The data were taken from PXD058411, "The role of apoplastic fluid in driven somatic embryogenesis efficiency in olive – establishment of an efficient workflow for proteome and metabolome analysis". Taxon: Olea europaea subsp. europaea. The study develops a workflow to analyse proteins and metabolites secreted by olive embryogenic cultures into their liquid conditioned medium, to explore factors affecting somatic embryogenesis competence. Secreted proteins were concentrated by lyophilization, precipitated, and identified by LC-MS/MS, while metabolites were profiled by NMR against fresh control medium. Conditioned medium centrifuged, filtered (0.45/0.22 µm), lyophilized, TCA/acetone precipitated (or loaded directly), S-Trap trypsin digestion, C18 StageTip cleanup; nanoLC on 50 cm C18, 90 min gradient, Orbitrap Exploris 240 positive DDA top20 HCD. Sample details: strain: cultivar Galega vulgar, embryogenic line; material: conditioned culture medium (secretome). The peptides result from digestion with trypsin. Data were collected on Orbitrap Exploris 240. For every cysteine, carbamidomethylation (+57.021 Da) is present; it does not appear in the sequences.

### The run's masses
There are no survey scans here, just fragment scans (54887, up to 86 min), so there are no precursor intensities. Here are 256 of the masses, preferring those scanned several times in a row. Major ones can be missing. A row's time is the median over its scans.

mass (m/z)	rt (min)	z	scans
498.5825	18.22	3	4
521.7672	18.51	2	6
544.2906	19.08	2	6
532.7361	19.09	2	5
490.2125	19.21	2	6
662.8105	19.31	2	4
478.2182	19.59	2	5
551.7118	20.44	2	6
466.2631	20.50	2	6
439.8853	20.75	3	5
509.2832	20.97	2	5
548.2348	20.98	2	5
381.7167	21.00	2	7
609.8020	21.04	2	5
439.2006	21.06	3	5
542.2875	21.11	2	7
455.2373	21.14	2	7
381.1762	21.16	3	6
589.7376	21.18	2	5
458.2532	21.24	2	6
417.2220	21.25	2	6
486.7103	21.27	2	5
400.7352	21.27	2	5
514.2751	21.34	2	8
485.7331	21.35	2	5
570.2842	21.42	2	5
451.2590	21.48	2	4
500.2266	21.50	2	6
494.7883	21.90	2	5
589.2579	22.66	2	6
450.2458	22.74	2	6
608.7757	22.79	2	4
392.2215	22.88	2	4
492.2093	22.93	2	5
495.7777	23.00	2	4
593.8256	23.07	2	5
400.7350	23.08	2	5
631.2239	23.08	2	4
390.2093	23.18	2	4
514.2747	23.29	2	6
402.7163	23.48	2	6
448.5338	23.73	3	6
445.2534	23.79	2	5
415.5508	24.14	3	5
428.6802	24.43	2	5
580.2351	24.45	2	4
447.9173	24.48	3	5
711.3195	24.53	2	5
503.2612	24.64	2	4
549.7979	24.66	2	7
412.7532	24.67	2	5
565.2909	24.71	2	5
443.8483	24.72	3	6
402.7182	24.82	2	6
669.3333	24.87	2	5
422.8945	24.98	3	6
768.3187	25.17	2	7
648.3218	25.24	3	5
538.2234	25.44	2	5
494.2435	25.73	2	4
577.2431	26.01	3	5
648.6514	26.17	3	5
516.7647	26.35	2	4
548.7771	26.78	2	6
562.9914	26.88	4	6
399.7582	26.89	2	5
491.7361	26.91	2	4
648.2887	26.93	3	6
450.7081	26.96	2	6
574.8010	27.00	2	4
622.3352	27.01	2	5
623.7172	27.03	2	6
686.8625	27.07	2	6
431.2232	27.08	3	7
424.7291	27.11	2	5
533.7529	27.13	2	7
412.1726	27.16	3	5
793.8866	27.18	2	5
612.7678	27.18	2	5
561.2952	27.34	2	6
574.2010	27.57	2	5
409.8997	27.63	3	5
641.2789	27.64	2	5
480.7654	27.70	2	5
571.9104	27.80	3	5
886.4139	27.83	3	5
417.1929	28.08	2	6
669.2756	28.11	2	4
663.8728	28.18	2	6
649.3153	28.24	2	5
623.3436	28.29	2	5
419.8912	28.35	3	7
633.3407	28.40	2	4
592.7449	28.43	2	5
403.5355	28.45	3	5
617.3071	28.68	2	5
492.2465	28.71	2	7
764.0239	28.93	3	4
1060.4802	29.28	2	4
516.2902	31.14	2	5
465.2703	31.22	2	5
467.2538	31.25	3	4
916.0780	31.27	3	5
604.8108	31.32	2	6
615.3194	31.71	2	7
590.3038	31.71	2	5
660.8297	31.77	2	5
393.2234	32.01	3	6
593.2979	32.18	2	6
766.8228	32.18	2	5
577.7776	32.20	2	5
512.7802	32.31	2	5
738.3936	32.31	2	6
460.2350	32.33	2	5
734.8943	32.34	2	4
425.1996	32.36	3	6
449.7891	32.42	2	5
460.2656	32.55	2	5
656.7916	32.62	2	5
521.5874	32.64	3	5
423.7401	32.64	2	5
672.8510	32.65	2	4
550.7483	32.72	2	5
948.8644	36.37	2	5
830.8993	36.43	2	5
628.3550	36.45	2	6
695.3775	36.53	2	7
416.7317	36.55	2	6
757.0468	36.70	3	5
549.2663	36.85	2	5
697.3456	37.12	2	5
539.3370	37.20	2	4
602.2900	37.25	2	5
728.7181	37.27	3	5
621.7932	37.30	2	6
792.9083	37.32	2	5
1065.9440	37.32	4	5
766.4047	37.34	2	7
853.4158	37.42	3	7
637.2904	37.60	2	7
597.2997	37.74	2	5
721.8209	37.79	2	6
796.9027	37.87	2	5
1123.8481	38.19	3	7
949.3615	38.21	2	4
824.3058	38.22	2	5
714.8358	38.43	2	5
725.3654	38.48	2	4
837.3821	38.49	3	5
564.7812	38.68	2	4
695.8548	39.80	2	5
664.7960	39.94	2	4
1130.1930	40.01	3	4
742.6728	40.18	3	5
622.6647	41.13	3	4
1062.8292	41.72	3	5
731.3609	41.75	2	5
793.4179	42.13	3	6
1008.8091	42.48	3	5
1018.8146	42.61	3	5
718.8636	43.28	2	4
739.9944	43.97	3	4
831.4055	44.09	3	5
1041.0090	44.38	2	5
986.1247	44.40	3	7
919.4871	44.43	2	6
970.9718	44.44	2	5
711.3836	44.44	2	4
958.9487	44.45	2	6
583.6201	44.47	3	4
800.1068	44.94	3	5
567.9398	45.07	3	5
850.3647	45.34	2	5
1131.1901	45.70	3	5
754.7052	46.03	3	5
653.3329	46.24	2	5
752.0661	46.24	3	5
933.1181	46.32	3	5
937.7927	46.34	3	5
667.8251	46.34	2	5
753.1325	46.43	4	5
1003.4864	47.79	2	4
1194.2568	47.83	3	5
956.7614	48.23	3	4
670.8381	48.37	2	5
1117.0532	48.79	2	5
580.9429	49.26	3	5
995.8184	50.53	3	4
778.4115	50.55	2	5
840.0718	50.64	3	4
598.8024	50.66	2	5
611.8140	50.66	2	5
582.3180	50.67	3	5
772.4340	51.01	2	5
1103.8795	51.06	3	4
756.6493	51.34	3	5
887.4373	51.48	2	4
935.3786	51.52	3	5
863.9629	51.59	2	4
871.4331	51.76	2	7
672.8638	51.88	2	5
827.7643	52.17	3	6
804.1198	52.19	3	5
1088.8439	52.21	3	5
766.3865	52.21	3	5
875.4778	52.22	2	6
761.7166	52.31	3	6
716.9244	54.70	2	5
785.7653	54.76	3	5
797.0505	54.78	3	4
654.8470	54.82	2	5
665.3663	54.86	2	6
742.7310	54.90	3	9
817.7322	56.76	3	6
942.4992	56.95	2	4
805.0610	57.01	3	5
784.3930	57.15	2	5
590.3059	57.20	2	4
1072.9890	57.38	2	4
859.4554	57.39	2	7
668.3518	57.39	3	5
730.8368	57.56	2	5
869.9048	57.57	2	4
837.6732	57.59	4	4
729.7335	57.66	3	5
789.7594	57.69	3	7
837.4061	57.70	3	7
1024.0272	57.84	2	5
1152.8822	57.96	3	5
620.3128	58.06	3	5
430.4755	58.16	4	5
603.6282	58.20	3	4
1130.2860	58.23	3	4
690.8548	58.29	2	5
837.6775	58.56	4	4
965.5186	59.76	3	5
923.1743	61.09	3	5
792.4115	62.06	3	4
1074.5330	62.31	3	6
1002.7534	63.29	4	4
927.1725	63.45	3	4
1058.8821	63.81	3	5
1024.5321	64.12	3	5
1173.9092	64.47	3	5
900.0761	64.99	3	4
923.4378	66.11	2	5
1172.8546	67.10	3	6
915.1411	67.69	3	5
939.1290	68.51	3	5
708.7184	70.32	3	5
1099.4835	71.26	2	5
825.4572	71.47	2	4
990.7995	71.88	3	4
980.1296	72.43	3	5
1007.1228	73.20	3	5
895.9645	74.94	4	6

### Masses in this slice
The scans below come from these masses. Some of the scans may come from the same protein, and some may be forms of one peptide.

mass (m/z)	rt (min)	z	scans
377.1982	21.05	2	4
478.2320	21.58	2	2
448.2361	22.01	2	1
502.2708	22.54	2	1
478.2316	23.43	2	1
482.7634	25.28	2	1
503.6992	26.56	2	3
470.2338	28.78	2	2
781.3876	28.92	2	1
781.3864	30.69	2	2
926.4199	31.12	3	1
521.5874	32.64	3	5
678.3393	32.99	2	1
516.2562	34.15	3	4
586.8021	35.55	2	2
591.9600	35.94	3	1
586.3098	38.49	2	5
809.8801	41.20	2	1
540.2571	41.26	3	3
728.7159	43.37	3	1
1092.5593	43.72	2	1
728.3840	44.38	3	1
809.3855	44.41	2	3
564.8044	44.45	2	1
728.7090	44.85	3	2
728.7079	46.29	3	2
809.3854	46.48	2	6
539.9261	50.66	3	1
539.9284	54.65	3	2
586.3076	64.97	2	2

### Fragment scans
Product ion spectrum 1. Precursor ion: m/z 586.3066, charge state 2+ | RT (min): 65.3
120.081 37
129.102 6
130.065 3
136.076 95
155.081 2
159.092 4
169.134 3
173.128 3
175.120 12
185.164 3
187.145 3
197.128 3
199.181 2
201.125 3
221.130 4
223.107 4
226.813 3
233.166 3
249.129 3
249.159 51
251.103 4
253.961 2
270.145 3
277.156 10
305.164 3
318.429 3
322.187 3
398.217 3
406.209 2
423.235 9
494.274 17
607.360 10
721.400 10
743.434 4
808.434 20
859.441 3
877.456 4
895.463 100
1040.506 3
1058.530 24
Marked peaks:
y1 +R: 175.120
y2 +F: 322.187
y3 +T: 423.235
y4 +A: 494.274
y5 +L: 607.360
y6 +N: 721.400
y7 +S: 808.434
y8 +S: 895.463
y9 +Y: 1058.530
b2 +LY: 277.156
y2-NH3: 305.164
y3-NH3: 406.209
y8-H2O: 877.456
a2: 249.159
YS-CO internal: 223.107
YS internal: 251.103
imm F: 120.081
imm Y: 136.076
Top hit: LYSSNLATFR
Estimated confidence: 0.99

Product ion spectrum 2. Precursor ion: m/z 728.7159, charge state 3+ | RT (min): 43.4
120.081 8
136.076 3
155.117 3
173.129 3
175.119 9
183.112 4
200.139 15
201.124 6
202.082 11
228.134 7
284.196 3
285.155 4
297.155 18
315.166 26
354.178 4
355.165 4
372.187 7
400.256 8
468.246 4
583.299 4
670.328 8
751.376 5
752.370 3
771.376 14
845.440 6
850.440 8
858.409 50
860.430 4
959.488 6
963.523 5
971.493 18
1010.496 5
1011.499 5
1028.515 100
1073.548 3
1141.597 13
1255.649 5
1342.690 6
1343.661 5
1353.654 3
Marked peaks:
y1 +R: 175.119
y8: 845.440
y9 +N: 959.488
b3 +GLL: 284.196
b7: 751.376
b8 +V: 850.440
b9 +L: 963.523
imm F: 120.081
Top hit: GLLHSDQVLFNNGSQDALVR with an M+1 precursor
Estimated confidence: 0.90

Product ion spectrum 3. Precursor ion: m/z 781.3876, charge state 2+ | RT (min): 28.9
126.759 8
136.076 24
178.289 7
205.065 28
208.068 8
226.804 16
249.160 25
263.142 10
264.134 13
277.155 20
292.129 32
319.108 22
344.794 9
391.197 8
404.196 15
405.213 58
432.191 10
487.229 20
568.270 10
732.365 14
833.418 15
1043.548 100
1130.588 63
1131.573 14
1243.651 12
Marked peaks:
y7: 732.365
y8 +T: 833.418
y10 +PL: 1043.548
y11 +S: 1130.588
y12 +I: 1243.651
b2 +M[+15.9949]G: 205.065
b3 +N: 319.108
b4 +I: 432.191
a4: 404.196
Top hit: M[+15.9949]GNISPLTGSNGEIR
Estimated confidence: 0.90

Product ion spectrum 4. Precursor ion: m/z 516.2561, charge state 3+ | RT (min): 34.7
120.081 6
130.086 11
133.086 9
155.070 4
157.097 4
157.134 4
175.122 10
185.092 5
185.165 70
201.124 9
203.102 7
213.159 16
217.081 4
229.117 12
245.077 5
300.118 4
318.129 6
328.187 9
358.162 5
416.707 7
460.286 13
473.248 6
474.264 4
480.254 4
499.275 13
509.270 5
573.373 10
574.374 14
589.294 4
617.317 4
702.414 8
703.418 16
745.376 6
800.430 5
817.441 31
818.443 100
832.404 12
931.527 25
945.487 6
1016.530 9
Marked peaks:
y4: 474.264
y5 +N[+0.9840]: 589.294
Top hit: MGNISPLTGSN[+0.9840]GEIR
Estimated confidence: 0.60
Next best: another sequence or form, 0.40

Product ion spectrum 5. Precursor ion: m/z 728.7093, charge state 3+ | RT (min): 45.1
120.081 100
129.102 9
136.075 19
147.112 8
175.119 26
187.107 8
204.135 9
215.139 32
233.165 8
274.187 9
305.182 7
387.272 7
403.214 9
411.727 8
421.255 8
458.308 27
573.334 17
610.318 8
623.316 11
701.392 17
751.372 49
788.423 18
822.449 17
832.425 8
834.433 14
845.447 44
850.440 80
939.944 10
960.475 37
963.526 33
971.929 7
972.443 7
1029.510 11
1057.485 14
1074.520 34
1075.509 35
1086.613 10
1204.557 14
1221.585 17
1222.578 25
Marked peaks:
y1 +R: 175.119
y2 +V: 274.187
y3 +L: 387.272
y4 +A: 458.308
y5 +D: 573.334
y6 +Q: 701.392
y7 +S: 788.423
y8 +G: 845.447
y9 +N[+0.9840]: 960.475
y10 +N: 1074.520
y11 +F: 1221.585
b4: 421.255
b6 +SD: 623.316
b7 +Q: 751.372
b8 +V: 850.440
b9 +L: 963.526
y10-NH3: 1057.485
y11-NH3: 1204.557
b8-H2O: 832.425
a8: 822.449
imm F: 120.081
y11 isotope: 1222.578
Top hit: GLLHSDQVLFNN[+0.9840]GSQDALVR
Estimated confidence: 0.99

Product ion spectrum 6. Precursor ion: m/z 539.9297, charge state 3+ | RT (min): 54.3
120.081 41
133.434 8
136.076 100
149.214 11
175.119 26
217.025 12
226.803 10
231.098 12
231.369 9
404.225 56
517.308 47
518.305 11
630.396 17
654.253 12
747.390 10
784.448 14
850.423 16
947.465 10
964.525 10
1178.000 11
Marked peaks:
y1 +R: 175.119
y3 +TQ: 404.225
y4 +L: 517.308
y5 +L: 630.396
y8 +YGN: 964.525
b5: 654.253
imm F: 120.081
imm Y: 136.076
Top hit: FDNNYYGNLLTQR
Estimated confidence: 0.90

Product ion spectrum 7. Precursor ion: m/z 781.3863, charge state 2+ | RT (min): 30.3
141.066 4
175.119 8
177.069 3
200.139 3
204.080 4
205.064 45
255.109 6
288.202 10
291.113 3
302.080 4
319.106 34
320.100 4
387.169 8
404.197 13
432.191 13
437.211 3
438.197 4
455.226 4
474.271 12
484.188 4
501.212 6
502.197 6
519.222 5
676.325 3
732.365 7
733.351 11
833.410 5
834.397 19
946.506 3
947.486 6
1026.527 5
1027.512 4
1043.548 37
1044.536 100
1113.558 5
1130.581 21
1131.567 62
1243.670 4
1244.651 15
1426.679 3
Same precursor as scan 3. Recurring here: scan 3's b2, b3, b4, y7, y8, y10, y11 and y12.
Marked peaks:
y1 +R: 175.119
y2 +I: 288.202
y4 +GE: 474.271
y7 +GSN: 732.365
y8 +T: 833.410
y9 +L: 946.506
y10 +P: 1043.548
y11 +S: 1130.581
y12 +I: 1243.670
b2 +M[+15.9949]G: 205.064
b3 +N: 319.106
b4 +I: 432.191
b5 +S: 519.222
y10-NH3: 1026.527
y11-NH3: 1113.558
b2-CH4SO: 141.066
b3-CH4SO: 255.109
b3-NH3: 302.080
b5-CH4SO: 455.226
b5-H2O: 501.212
b5-NH3: 502.197
a2: 177.069
a3: 291.113
a4: 404.197
Top hit: M[+15.9949]GNISPLTGSNGEIR
Estimated confidence: 0.99

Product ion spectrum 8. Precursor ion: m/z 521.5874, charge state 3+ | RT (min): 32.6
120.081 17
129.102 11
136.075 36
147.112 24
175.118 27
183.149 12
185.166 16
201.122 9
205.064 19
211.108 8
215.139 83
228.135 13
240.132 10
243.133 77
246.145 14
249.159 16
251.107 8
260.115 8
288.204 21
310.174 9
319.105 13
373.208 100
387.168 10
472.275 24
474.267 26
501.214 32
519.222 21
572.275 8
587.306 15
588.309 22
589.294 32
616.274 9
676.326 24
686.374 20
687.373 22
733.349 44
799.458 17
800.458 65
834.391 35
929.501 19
Compared with scan 3, the neutral mass is about 0.98 Da heavier. The peaks in common include that scan's b2 and b3. Moved by the same mass: that scan's y7 to 733.349, y8 to 834.391.
Marked peaks:
y1 +R: 175.118
y2 +I: 288.204
y4 +GE: 474.267
y5 +N[+0.9840]: 589.294
y6 +S: 676.326
y7 +G: 733.349
y8 +T: 834.391
b2 +M[+15.9949]G: 205.064
b3 +N: 319.105
b5 +IS: 519.222
b6 +P: 616.274
y5-NH3: 572.275
b5-H2O: 501.214
Top hit: M[+15.9949]GNISPLTGSN[+0.9840]GEIR
Estimated confidence: 0.95

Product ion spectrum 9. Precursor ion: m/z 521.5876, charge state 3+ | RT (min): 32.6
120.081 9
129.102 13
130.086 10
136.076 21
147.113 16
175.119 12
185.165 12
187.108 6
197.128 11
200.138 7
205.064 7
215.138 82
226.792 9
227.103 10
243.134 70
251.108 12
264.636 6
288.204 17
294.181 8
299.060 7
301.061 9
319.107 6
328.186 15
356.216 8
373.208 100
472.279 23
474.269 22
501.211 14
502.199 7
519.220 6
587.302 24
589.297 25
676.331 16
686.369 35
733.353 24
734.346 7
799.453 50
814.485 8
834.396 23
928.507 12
Same precursor as scan 8 and at about the same time. The peaks in common include scan 8's b5, y1, y2, y4, y5, y6, y7 and y8.
Marked peaks:
y1 +R: 175.119
y2 +I: 288.204
y4 +GE: 474.269
y5 +N[+0.9840]: 589.297
y6 +S: 676.331
y7 +G: 733.353
y8 +T: 834.396
b2 +M[+15.9949]G: 205.064
b3 +N: 319.107
b5 +IS: 519.220
b5-H2O: 501.211
b5-NH3: 502.199
Top hit: M[+15.9949]GNISPLTGSN[+0.9840]GEIR
Estimated confidence: 0.99

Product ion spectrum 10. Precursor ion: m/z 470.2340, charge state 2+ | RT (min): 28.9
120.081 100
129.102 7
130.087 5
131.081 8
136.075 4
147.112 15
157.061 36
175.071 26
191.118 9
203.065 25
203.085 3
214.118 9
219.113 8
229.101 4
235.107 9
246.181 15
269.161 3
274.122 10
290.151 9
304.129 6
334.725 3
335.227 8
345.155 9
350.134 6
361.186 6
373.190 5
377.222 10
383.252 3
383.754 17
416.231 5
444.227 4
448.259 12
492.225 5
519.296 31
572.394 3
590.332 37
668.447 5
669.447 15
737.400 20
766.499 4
Marked peaks:
y1 +K: 147.112
y2 +V: 246.181
y3 +M: 377.222
y4 +A: 448.259
y5 +A: 519.296
y6 +A: 590.332
y7 +F: 737.400
b2 +SD: 203.065
b3 +F: 350.134
y1-H2O: 129.102
y1-NH3: 130.087
a2: 175.071
FA-CO internal: 191.118
AM internal: 203.085
AAA internal: 214.118
FA internal: 219.113
AAM internal: 274.122
FAA internal: 290.151
FAAA internal: 361.186
AAMV internal: 373.190
imm F: 120.081
Top hit: SDFAAAMVK
Estimated confidence: 0.99

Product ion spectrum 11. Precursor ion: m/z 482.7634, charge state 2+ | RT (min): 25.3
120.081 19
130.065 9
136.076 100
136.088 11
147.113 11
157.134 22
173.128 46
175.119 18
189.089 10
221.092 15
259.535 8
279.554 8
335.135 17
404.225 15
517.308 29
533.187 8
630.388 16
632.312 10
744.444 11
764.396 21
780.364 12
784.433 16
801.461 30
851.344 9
Compared with scan 6, this peptide measures about 653.26 Da lighter. Shared peaks include that scan's y1, y3, y4 and y5.
Marked peaks:
y1 +R: 175.119
y3 +TQ: 404.225
y4 +L: 517.308
y5 +L: 630.388
y7 +GN: 801.461
b2 +YG: 221.092
b3 +N: 335.135
y7-NH3: 784.433
imm Y: 136.076
Top hit: YGNLLTQR
Estimated confidence: 0.99

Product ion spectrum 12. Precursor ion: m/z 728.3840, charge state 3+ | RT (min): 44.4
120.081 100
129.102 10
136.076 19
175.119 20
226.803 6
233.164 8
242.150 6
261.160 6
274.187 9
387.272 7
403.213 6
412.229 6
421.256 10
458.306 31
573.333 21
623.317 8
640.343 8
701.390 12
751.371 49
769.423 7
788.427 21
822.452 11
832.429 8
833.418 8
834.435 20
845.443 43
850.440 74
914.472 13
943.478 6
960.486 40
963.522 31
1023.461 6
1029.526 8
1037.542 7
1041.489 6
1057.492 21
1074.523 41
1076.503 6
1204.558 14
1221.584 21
Compared with scan 5, this peptide measures about 0.98 Da lighter. The peaks in common include that scan's y1, y2, y3, y4, y5, y6, y7 and y8.
Marked peaks:
y1 +R: 175.119
y2 +V: 274.187
y3 +L: 387.272
y4 +A: 458.306
y5 +D: 573.333
y6 +Q: 701.390
y7 +S: 788.427
y8 +G: 845.443
b4: 421.256
b6 +SD: 623.317
b7 +Q: 751.371
b8 +V: 850.440
b9 +L: 963.522
b8-H2O: 832.429
b8-NH3: 833.418
LF-CO internal: 233.164
LF internal: 261.160
imm F: 120.081
Top hit: GLLHSDQVLFNNGSQDALVR
Estimated confidence: 0.99

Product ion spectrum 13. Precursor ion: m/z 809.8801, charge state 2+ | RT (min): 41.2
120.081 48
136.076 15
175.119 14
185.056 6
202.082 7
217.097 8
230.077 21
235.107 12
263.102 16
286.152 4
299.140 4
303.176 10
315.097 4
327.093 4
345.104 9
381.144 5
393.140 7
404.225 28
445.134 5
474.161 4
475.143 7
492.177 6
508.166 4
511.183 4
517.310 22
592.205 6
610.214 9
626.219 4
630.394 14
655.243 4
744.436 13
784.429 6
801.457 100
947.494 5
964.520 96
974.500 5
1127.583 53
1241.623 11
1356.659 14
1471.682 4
Compared with scan 6, the neutral mass is about 0.98 Da heavier. Recurring here: scan 6's y1, y3, y4, y5 and y8.
Marked peaks:
y1 +R: 175.119
y2 +Q: 303.176
y3 +T: 404.225
y4 +L: 517.310
y5 +L: 630.394
y6 +N: 744.436
y7 +G: 801.457
y8 +Y: 964.520
y9 +Y: 1127.583
y10 +N: 1241.623
y11 +N[+0.9840]: 1356.659
y12 +D: 1471.682
b2 +FD: 263.102
b4 +N[+0.9840]N: 492.177
y2-NH3: 286.152
y7-NH3: 784.429
y8-NH3: 947.494
b4-H2O: 474.161
b4-NH3: 475.143
a2: 235.107
N[+0.9840]N-CO internal: 202.082
N[+0.9840]N internal: 230.077
DN[+0.9840]N internal: 345.104
N[+0.9840]NY internal: 393.140
DN[+0.9840]NY internal: 508.166
imm F: 120.081
imm Y: 136.076
Top hit: FDN[+0.9840]NYYGNLLTQR
Estimated confidence: 0.90
Next best: FDNN[+0.9840]YYGNLLTQR, 0.10
The peaks do not settle the modification site.

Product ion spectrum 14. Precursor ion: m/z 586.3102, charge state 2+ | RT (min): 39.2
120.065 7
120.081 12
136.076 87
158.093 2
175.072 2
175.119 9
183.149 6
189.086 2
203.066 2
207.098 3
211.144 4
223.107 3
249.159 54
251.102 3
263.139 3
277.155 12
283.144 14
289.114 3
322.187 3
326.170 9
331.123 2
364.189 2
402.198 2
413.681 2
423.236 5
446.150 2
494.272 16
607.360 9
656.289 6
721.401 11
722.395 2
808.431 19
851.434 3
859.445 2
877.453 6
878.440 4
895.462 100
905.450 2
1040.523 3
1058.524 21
The same precursor as scan 1, but 26 min earlier. The peaks in common include that scan's y2, y3, y4, y5, y6, y7, y8 and y9.
Marked peaks:
y1 +R: 175.119
y2 +F: 322.187
y3 +T: 423.236
y4 +A: 494.272
y5 +L: 607.360
y6 +N: 721.401
y7 +S: 808.431
y8 +S: 895.462
y9 +Y: 1058.524
b2 +LY: 277.155
b3 +S: 364.189
y1-NH3: 158.093
y8-H2O: 877.453
y8-NH3: 878.440
y9-H2O: 1040.523
a2: 249.159
SS internal: 175.072
YS-CO internal: 223.107
YS internal: 251.102
SSN internal: 289.114
SSNL internal: 402.198
imm F: 120.081
imm Y: 136.076
Top hit: LYSSNLATFR
Estimated confidence: 0.99

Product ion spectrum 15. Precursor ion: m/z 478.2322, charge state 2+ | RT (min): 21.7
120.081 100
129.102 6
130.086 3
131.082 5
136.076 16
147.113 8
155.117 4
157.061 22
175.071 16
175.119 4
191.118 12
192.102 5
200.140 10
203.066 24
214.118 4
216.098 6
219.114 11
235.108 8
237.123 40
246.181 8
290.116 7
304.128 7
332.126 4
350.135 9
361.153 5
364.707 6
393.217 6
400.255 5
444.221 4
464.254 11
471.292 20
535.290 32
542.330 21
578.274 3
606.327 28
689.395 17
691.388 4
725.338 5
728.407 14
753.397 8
Relative to scan 10, this peptide measures about 16.00 Da heavier. Recurring here: scan 10's b2, b3, y1 and y2. Shifted by that mass: that scan's y3 to 393.217, y4 to 464.254, y5 to 535.290, y6 to 606.327, y7 to 753.397.
Marked peaks:
y1 +K: 147.113
y2 +V: 246.181
y3 +M[+15.9949]: 393.217
y4 +A: 464.254
y5 +A: 535.290
y6 +A: 606.327
y7 +F: 753.397
b2 +SD: 203.066
b3 +F: 350.135
y1-H2O: 129.102
y1-NH3: 130.086
y4-CH4SO: 400.255
y5-CH4SO: 471.292
y6-CH4SO: 542.330
y7-CH4SO: 689.395
b3-H2O: 332.126
a2: 175.071
FA-CO internal: 191.118
AAA internal: 214.118
FA internal: 219.114
AAM[+15.9949] internal: 290.116
AAAM[+15.9949] internal: 361.153
imm F: 120.081
Top hit: SDFAAAM[+15.9949]VK
Estimated confidence: 0.99

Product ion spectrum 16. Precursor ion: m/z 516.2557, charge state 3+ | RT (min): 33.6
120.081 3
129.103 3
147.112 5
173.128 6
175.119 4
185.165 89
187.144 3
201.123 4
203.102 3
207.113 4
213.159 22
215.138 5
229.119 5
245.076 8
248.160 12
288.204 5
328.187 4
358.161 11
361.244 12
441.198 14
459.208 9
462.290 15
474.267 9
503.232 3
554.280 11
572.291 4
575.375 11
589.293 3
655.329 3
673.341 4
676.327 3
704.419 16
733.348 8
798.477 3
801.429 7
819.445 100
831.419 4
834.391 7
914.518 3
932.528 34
Relative to scan 8, the neutral mass is about 16.00 Da lighter. Shared peaks include that scan's y1, y2, y4, y5, y6, y7 and y8. Shifted by that mass: that scan's b5 to 503.232.
Marked peaks:
y1 +R: 175.119
y2 +I: 288.204
y4 +GE: 474.267
y5 +N[+0.9840]: 589.293
y6 +S: 676.327
y7 +G: 733.348
y8 +T: 834.391
b5: 503.232
Top hit: MGNISPLTGSN[+0.9840]GEIR
Estimated confidence: 0.90

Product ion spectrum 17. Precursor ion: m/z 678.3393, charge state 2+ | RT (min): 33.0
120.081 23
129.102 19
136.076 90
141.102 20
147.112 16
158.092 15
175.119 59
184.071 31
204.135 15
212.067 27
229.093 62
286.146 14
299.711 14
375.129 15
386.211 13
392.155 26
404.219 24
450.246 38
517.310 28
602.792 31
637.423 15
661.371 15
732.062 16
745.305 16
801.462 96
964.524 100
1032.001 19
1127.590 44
Relative to scan 6, this peptide measures about 262.10 Da lighter. Recurring here: scan 6's y1, y3, y4 and y8. Moved by the same mass: that scan's b5 to 392.155 (b3 here).
Marked peaks:
y1 +R: 175.119
y3 +TQ: 404.219
y4 +L: 517.310
y7 +GNL: 801.462
y8 +Y: 964.524
y9 +Y: 1127.590
b2 +NN: 229.093
b3 +Y: 392.155
y1-NH3: 158.092
y2-NH3: 286.146
y3-H2O: 386.211
b2-NH3: 212.067
b3-NH3: 375.129
imm Y: 136.076
Top hit: NNYYGNLLTQR
Estimated confidence: 0.99

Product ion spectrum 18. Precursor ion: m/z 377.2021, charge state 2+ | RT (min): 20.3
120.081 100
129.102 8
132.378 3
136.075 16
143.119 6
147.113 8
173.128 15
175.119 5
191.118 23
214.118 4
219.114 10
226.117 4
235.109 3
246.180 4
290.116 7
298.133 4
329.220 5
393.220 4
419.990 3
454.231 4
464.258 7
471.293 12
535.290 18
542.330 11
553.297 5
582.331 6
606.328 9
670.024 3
Against scan 15, this peptide measures about 202.06 Da lighter. The peaks in common include that scan's y1, y2, y3, y4, y5 and y6.
Marked peaks:
y1 +K: 147.113
y2 +V: 246.180
y3 +M[+15.9949]: 393.220
y4 +A: 464.258
y5 +A: 535.290
y6 +A: 606.328
b2 +FA: 219.114
y1-H2O: 129.102
y3-CH4SO: 329.220
y5-CH4SO: 471.293
y6-CH4SO: 542.330
a2: 191.118
AAA internal: 214.118
AAM[+15.9949] internal: 290.116
imm F: 120.081
Top hit: FAAAM[+15.9949]VK
Estimated confidence: 0.99

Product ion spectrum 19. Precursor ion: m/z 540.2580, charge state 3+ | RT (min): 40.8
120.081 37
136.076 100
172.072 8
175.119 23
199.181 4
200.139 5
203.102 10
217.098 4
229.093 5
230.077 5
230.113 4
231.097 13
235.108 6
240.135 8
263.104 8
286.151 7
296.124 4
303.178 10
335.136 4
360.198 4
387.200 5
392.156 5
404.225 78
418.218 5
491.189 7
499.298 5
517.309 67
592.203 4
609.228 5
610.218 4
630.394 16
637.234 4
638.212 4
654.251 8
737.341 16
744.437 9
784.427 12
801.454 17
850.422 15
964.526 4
Marked peaks:
y1 +R: 175.119
y2 +Q: 303.178
y3 +T: 404.225
y4 +L: 517.309
y5 +L: 630.394
y6 +N: 744.437
y7 +G: 801.454
y8 +Y: 964.526
b2 +FD: 263.104
b4 +NN: 491.189
b5 +Y: 654.251
y2-NH3: 286.151
y3-NH3: 387.200
y4-H2O: 499.298
y7-NH3: 784.427
a2: 235.108
GN internal: 172.072
NN internal: 229.093
DN internal: 230.077
TQ internal: 230.113
YGN internal: 335.136
NNY internal: 392.156
imm F: 120.081
imm Y: 136.076
Top hit: FDNNYYGNLLTQR with an M+1 precursor
Estimated confidence: 0.85
Next best: another sequence or form, 0.15

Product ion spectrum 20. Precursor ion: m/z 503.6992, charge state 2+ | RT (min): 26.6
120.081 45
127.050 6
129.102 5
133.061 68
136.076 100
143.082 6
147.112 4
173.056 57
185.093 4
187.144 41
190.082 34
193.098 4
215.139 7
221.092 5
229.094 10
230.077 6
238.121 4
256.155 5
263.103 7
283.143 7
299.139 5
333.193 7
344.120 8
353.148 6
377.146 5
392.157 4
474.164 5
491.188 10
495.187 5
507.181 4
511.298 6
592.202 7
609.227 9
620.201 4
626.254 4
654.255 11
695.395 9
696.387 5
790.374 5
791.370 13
Marked peaks:
y1 +N: 133.061
y2 +G: 190.082
y3 +Y: 353.148
b2 +FD: 263.103
b3 +N: 377.146
b4 +N: 491.188
b5 +Y: 654.255
y2-NH3: 173.056
b4-NH3: 474.164
a5: 626.254
prec-NH3^2: 495.187
YG-CO internal: 193.098
YG internal: 221.092
NN internal: 229.094
DN internal: 230.077
DNN internal: 344.120
NNY internal: 392.157
DNNY internal: 507.181
imm F: 120.081
imm Y: 136.076
Top hit: FDNNYYGN
Estimated confidence: 0.99

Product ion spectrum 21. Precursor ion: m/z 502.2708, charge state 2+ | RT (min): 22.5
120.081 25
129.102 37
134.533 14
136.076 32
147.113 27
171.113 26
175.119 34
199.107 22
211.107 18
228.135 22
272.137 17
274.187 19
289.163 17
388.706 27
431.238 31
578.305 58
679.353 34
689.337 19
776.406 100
Marked peaks:
y1 +R: 175.119
y2 +N: 289.163
y4 +AA: 431.238
y5 +F: 578.305
y6 +T: 679.353
y7 +P: 776.406
y7^2: 388.706
b2 +IN: 228.135
y2-NH3: 272.137
b2-NH3: 211.107
PT-CO internal: 171.113
PT internal: 199.107
imm F: 120.081
Top hit: INPTFAANR
Estimated confidence: 0.99

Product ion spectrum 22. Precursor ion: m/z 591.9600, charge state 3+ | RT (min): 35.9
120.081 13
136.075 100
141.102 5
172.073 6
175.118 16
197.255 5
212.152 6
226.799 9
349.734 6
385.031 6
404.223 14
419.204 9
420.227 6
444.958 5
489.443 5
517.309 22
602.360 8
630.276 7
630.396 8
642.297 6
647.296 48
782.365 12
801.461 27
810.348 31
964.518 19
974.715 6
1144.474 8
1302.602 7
Compared with scan 6, this peptide measures about 156.09 Da heavier. The peaks in common include that scan's y1, y3, y4, y5 and y8. Shifted by that mass: that scan's b5 to 810.348 (b6 here).
Marked peaks:
y1 +R: 175.118
y3 +TQ: 404.223
y4 +L: 517.309
y5 +L: 630.396
y7 +GN: 801.461
y8 +Y: 964.518
b3 +RFD: 419.204
b5 +NN: 647.296
b6 +Y: 810.348
b9 +YGN: 1144.474
GN internal: 172.073
imm F: 120.081
imm Y: 136.075
Top hit: RFDNNYYGNLLTQR
Estimated confidence: 0.99

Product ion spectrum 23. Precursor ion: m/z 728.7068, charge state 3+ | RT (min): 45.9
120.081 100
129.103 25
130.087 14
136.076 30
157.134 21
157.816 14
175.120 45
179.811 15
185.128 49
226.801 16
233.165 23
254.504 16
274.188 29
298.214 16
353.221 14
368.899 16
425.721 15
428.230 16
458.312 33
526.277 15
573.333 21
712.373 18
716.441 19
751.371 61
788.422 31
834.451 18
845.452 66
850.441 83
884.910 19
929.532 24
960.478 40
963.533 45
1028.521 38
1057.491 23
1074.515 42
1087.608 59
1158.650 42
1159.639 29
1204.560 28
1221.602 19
The same precursor as scan 5. Recurring here: scan 5's y2, y4, y5, y7, y8, y9, y10 and y11.
Marked peaks:
y1 +R: 175.120
y2 +V: 274.188
y4 +AL: 458.312
y5 +D: 573.333
y7 +SQ: 788.422
y8 +G: 845.452
y9 +N[+0.9840]: 960.478
y10 +N: 1074.515
y11 +F: 1221.602
b7: 751.371
b8 +V: 850.441
b8^2: 425.721
b9 +L: 963.533
y10-NH3: 1057.491
y11-NH3: 1204.560
AL-CO internal: 157.134
AL internal: 185.128
imm F: 120.081
Top hit: GLLHSDQVLFNN[+0.9840]GSQDALVR
Estimated confidence: 0.99

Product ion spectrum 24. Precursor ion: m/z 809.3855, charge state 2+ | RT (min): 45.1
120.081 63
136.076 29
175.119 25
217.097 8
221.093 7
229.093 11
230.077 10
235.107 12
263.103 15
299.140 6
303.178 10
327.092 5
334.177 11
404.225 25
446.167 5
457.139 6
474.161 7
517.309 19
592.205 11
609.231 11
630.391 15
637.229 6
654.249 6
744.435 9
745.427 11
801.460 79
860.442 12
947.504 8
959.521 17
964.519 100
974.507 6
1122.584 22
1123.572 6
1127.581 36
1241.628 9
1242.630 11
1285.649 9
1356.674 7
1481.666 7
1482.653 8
Same neutral mass as scan 6, in a different charge state, but 9 min earlier. The peaks in common include scan 6's b5, y1, y3, y4, y5 and y8.
Marked peaks:
y1 +R: 175.119
y2 +Q: 303.178
y3 +T: 404.225
y4 +L: 517.309
y5 +L: 630.391
y6 +N: 744.435
y7 +G: 801.460
y8 +Y: 964.519
y9 +Y: 1127.581
y10 +N: 1241.628
b2 +FD: 263.103
b5 +NNY: 654.249
b4-NH3: 474.161
b5-NH3: 637.229
a2: 235.107
YG internal: 221.093
NN internal: 229.093
DN internal: 230.077
imm F: 120.081
imm Y: 136.076
y10 isotope: 1242.630
Top hit: FDNNYYGNLLTQR
Estimated confidence: 0.99

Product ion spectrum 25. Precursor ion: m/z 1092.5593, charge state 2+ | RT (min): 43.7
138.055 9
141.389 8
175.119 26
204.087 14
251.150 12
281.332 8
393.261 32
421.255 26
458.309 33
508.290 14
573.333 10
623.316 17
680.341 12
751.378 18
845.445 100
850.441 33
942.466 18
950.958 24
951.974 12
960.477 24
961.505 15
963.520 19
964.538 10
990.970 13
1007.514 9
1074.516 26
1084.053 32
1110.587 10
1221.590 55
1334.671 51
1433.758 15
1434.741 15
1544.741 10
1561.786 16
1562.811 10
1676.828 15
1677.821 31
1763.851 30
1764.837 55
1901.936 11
The same neutral mass as scan 5, at another charge. Shared peaks include scan 5's b9, y1, y4, y5, y8, y9, y10 and y11.
Marked peaks:
y1 +R: 175.119
y4 +ALV: 458.309
y5 +D: 573.333
y8 +GSQ: 845.445
y9 +N[+0.9840]: 960.477
y10 +N: 1074.516
y11 +F: 1221.590
y12 +L: 1334.671
y13 +V: 1433.758
y14 +Q: 1561.786
y15 +D: 1676.828
y16 +S: 1763.851
y17^2 +H: 950.958
y18^2 +L: 1007.514
b4: 421.255
b5 +S: 508.290
b6 +D: 623.316
b7 +Q: 751.378
b8 +V: 850.441
b9 +L: 963.520
b10 +F: 1110.587
y9-H2O: 942.466
y14-NH3: 1544.741
a4: 393.261
prec-NH3^2: 1084.053
LH internal: 251.150
Top hit: GLLHSDQVLFNN[+0.9840]GSQDALVR
Estimated confidence: 0.99

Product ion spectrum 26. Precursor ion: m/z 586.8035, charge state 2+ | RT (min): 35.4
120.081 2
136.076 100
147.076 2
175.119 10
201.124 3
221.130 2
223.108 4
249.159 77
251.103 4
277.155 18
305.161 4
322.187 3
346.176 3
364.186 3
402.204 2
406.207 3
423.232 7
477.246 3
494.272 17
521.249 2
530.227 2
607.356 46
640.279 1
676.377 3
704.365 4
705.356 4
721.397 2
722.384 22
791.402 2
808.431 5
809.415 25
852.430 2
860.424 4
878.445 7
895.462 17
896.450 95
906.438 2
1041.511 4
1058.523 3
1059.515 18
Compared with scan 14, the neutral mass is about 0.99 Da heavier. The peaks in common include that scan's b2, b3, y1, y2, y3, y4 and y5. Shifted by that mass: that scan's y6 to 722.384, y7 to 809.415, y8 to 896.450, y9 to 1059.515.
Marked peaks:
y1 +R: 175.119
y2 +F: 322.187
y3 +T: 423.232
y4 +A: 494.272
y5 +L: 607.356
y6 +N[+0.9840]: 722.384
y7 +S: 809.415
y8 +S: 896.450
y9 +Y: 1059.515
b2 +LY: 277.155
b3 +S: 364.186
y2-NH3: 305.161
y3-NH3: 406.207
y4-NH3: 477.246
y6-NH3: 705.356
y7-H2O: 791.402
y9-H2O^2: 521.249
b3-H2O: 346.176
a2: 249.159
YS-CO internal: 223.108
YS internal: 251.103
imm F: 120.081
imm Y: 136.076
Top hit: LYSSN[+0.9840]LATFR
Estimated confidence: 0.99

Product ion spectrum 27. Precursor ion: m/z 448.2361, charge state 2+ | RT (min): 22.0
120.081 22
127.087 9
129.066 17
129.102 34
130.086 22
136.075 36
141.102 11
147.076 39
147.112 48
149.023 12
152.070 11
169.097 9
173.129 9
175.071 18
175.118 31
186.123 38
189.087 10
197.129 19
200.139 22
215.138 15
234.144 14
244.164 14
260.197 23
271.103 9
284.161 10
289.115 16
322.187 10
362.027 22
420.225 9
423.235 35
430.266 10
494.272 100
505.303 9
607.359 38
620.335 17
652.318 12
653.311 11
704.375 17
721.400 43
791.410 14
Relative to scan 1, the neutral mass is about 276.14 Da lighter. The peaks in common include that scan's y1, y2, y3, y4, y5 and y6.
Marked peaks:
y1 +R: 175.118
y2 +F: 322.187
y3 +T: 423.235
y4 +A: 494.272
y5 +L: 607.359
y6 +N: 721.400
b2 +SS: 175.071
b3 +N: 289.115
y6-NH3: 704.375
y7-NH3: 791.410
b3-H2O: 271.103
a2: 147.076
imm F: 120.081
Top hit: SSNLATFR
Estimated confidence: 0.99

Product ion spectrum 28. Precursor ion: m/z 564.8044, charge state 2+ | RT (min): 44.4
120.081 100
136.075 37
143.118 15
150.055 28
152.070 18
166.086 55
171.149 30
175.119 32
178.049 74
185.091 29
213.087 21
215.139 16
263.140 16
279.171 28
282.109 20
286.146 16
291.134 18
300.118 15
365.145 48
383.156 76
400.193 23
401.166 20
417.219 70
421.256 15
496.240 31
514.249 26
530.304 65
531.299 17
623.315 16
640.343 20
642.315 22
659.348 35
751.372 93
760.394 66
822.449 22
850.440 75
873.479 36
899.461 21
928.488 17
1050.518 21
Relative to scan 12, the neutral mass is about 1054.54 Da lighter. Shared peaks include scan 12's b4, b6, b7 and b8.
Marked peaks:
y1 +F: 166.086
y2 +L: 279.171
b4: 421.256
b6 +SD: 623.315
b7 +Q: 751.372
b8 +V: 850.440
a2: 143.118
a8: 822.449
imm F: 120.081
Top hit: GLLHSDQVLF
Estimated confidence: 0.99

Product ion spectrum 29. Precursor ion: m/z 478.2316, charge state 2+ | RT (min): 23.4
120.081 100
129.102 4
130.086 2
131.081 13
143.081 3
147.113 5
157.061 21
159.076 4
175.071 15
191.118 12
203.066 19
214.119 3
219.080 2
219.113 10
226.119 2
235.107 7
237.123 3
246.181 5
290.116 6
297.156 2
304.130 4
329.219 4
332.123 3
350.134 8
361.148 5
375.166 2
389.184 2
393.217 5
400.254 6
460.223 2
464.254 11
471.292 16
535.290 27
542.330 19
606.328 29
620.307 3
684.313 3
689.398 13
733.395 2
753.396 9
Same precursor as scan 15, but 2 min later. Shared peaks include that scan's b3, y1, y2, y3, y4, y5, y6 and y7.
Marked peaks:
y1 +K: 147.113
y2 +V: 246.181
y3 +M[+15.9949]: 393.217
y4 +A: 464.254
y5 +A: 535.290
y6 +A: 606.328
y7 +F: 753.396
b2 +SD: 203.066
b3 +F: 350.134
y1-H2O: 129.102
y1-NH3: 130.086
y3-CH4SO: 329.219
y4-CH4SO: 400.254
y5-CH4SO: 471.292
y6-CH4SO: 542.330
y7-CH4SO: 689.398
b3-H2O: 332.123
a2: 175.071
AA internal: 143.081
FA-CO internal: 191.118
AAA internal: 214.119
AM[+15.9949] internal: 219.080
FA internal: 219.113
AAM[+15.9949] internal: 290.116
AAM[+15.9949]V internal: 389.184
imm F: 120.081
Top hit: SDFAAAM[+15.9949]VK
Estimated confidence: 0.99

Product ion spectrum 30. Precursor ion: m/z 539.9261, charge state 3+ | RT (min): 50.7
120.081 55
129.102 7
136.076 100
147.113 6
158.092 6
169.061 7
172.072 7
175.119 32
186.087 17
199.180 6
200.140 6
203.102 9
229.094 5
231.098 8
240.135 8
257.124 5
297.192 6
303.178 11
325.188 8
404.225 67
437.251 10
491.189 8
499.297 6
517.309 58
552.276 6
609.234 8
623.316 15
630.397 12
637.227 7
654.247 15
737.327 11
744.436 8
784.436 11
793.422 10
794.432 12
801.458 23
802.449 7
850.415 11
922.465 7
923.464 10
The same neutral mass as scan 24, at another charge, but 6 min later. Recurring here: that scan's b5, y1, y2, y3, y4, y5, y6 and y7.
Marked peaks:
y1 +R: 175.119
y2 +Q: 303.178
y3 +T: 404.225
y4 +L: 517.309
y5 +L: 630.397
y6 +N: 744.436
y7 +G: 801.458
b4: 491.189
b5 +Y: 654.247
y1-NH3: 158.092
y4-H2O: 499.297
y7-NH3: 784.436
b5-NH3: 637.227
GN internal: 172.072
NN internal: 229.094
imm F: 120.081
imm Y: 136.076
Top hit: FDNNYYGNLLTQR
Estimated confidence: 0.99

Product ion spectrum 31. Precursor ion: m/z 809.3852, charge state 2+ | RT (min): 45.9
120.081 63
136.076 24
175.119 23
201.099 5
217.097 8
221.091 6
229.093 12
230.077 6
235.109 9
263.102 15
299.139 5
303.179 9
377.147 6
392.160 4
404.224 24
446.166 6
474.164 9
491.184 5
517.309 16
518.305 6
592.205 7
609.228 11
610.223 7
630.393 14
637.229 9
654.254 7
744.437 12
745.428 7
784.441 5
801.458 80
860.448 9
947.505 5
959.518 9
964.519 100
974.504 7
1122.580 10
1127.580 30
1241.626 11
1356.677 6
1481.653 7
Same precursor as scan 24. Recurring here: that scan's y3, y4, y5, y6, y7, y8, y9 and y10.
Marked peaks:
y1 +R: 175.119
y2 +Q: 303.179
y3 +T: 404.224
y4 +L: 517.309
y5 +L: 630.393
y6 +N: 744.437
y7 +G: 801.458
y8 +Y: 964.519
y9 +Y: 1127.580
y10 +N: 1241.626
b2 +FD: 263.102
b3 +N: 377.147
b4 +N: 491.184
b5 +Y: 654.254
y7-NH3: 784.441
y8-NH3: 947.505
b4-NH3: 474.164
b5-NH3: 637.229
a2: 235.109
NN-CO internal: 201.099
YG internal: 221.091
NN internal: 229.093
DN internal: 230.077
imm F: 120.081
imm Y: 136.076
Top hit: FDNNYYGNLLTQR
Estimated confidence: 0.99

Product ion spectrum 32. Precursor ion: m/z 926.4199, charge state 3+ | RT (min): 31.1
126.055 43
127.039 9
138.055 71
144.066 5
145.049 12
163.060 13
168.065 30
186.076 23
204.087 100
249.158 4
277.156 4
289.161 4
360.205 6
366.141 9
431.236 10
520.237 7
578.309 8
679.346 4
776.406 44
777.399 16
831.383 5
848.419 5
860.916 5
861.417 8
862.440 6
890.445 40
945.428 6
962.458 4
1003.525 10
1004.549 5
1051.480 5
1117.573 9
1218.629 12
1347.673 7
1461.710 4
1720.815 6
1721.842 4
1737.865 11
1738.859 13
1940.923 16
Marked peaks:
y2 +NR: 289.161
y3 +A: 360.205
y4 +A: 431.236
y5 +F: 578.309
y6 +T: 679.346
y7 +P: 776.406
y8 +N: 890.445
y9 +I: 1003.525
y10 +N: 1117.573
y11 +T: 1218.629
y12 +E: 1347.673
y13 +N: 1461.710
b2 +IY: 277.156
b4 +NE: 520.237
b7 +TNI: 848.419
b8 +N: 962.458
b7-NH3: 831.383
b8-NH3: 945.428
a2: 249.158
oxonium HexNAc fragment: 138.055
oxonium HexNAc fragment: 144.066
oxonium HexNAc-2H2O: 168.065
oxonium HexNAc-H2O: 186.076
oxonium HexNAc: 204.087
oxonium HexHexNAc: 366.141
Y0: 1737.865
Y1: 1940.923
Y0 isotope: 1738.859
Top hit: IYNETNINPTFAANR with an N-glycan of about 1038 Da, composition not settled, taking the precursor as the M+1 isotope peak
Estimated confidence: 0.90

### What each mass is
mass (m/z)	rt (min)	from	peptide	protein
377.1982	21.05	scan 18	FAAAM[+15.9949]VK	Peroxidase (A0A8S0QYF1)
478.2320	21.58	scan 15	SDFAAAM[+15.9949]VK	Peroxidase (A0A8S0QYF1)
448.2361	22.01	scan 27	SSNLATFR	Peroxidase (A0A8S0QYF1)
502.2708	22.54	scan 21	INPTFAANR	Peroxidase (A0A8S0QYF1)
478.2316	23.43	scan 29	SDFAAAM[+15.9949]VK	Peroxidase (A0A8S0QYF1)
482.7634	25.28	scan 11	YGNLLTQR	Peroxidase (A0A8S0QYF1)
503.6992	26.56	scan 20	FDNNYYGN	Peroxidase (A0A8S0QYF1)
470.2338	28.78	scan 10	SDFAAAMVK	Peroxidase (A0A8S0QYF1)
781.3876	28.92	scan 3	M[+15.9949]GNISPLTGSNGEIR	Peroxidase (A0A8S0QYF1)
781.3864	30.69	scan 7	M[+15.9949]GNISPLTGSNGEIR	Peroxidase (A0A8S0QYF1)
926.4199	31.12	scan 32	IYNETNINPTFAANR plus an N-glycan near 1038 Da; its composition is open, taking the precursor as the M+1 isotope peak	Peroxidase (A0A8S0QYF1)
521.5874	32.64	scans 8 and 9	M[+15.9949]GNISPLTGSN[+0.9840]GEIR	Peroxidase (A0A8S0QYF1)
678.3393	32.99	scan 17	NNYYGNLLTQR	Peroxidase (A0A8S0QYF1)
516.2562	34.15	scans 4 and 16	MGNISPLTGSN[+0.9840]GEIR	Peroxidase (A0A8S0QYF1)
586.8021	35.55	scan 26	LYSSN[+0.9840]LATFR	Peroxidase (A0A8S0QYF1)
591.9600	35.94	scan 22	RFDNNYYGNLLTQR	Peroxidase (A0A8S0QYF1)
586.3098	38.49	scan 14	LYSSNLATFR	Peroxidase (A0A8S0QYF1)
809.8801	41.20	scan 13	FDN[+0.9840]NYYGNLLTQR (site uncertain)	Peroxidase (A0A8S0QYF1)
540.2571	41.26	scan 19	FDNNYYGNLLTQR with an M+1 precursor	Peroxidase (A0A8S0QYF1)
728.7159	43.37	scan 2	GLLHSDQVLFNNGSQDALVR with an M+1 precursor	Peroxidase (A0A8S0QYF1)
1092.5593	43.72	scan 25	GLLHSDQVLFNN[+0.9840]GSQDALVR	Peroxidase (A0A8S0QYF1)
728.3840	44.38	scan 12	GLLHSDQVLFNNGSQDALVR	Peroxidase (A0A8S0QYF1)
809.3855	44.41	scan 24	FDNNYYGNLLTQR	Peroxidase (A0A8S0QYF1)
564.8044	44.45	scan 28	GLLHSDQVLF	Peroxidase (A0A8S0QYF1)
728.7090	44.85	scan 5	GLLHSDQVLFNN[+0.9840]GSQDALVR	Peroxidase (A0A8S0QYF1)
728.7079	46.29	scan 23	GLLHSDQVLFNN[+0.9840]GSQDALVR	Peroxidase (A0A8S0QYF1)
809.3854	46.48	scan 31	FDNNYYGNLLTQR	Peroxidase (A0A8S0QYF1)
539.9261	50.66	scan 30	FDNNYYGNLLTQR	Peroxidase (A0A8S0QYF1)
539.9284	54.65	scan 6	FDNNYYGNLLTQR	Peroxidase (A0A8S0QYF1)
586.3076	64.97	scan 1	LYSSNLATFR	Peroxidase (A0A8S0QYF1)

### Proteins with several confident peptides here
- Scans 1, 2, 3, 5, 6, 7, 8, 9, 10, 11, 12, 13, 14, 15, 16, 17, 18, 19, 20, 21, 22, 23, 24, 25, 26, 27, 28, 29, 30, 31 and 32: 14 peptides of Peroxidase (OLEA9_A000398, A0A8S0QYF1). These scans cover residues 206-220 and 243-310 of its 317 residues. Scan 4 may belong here too.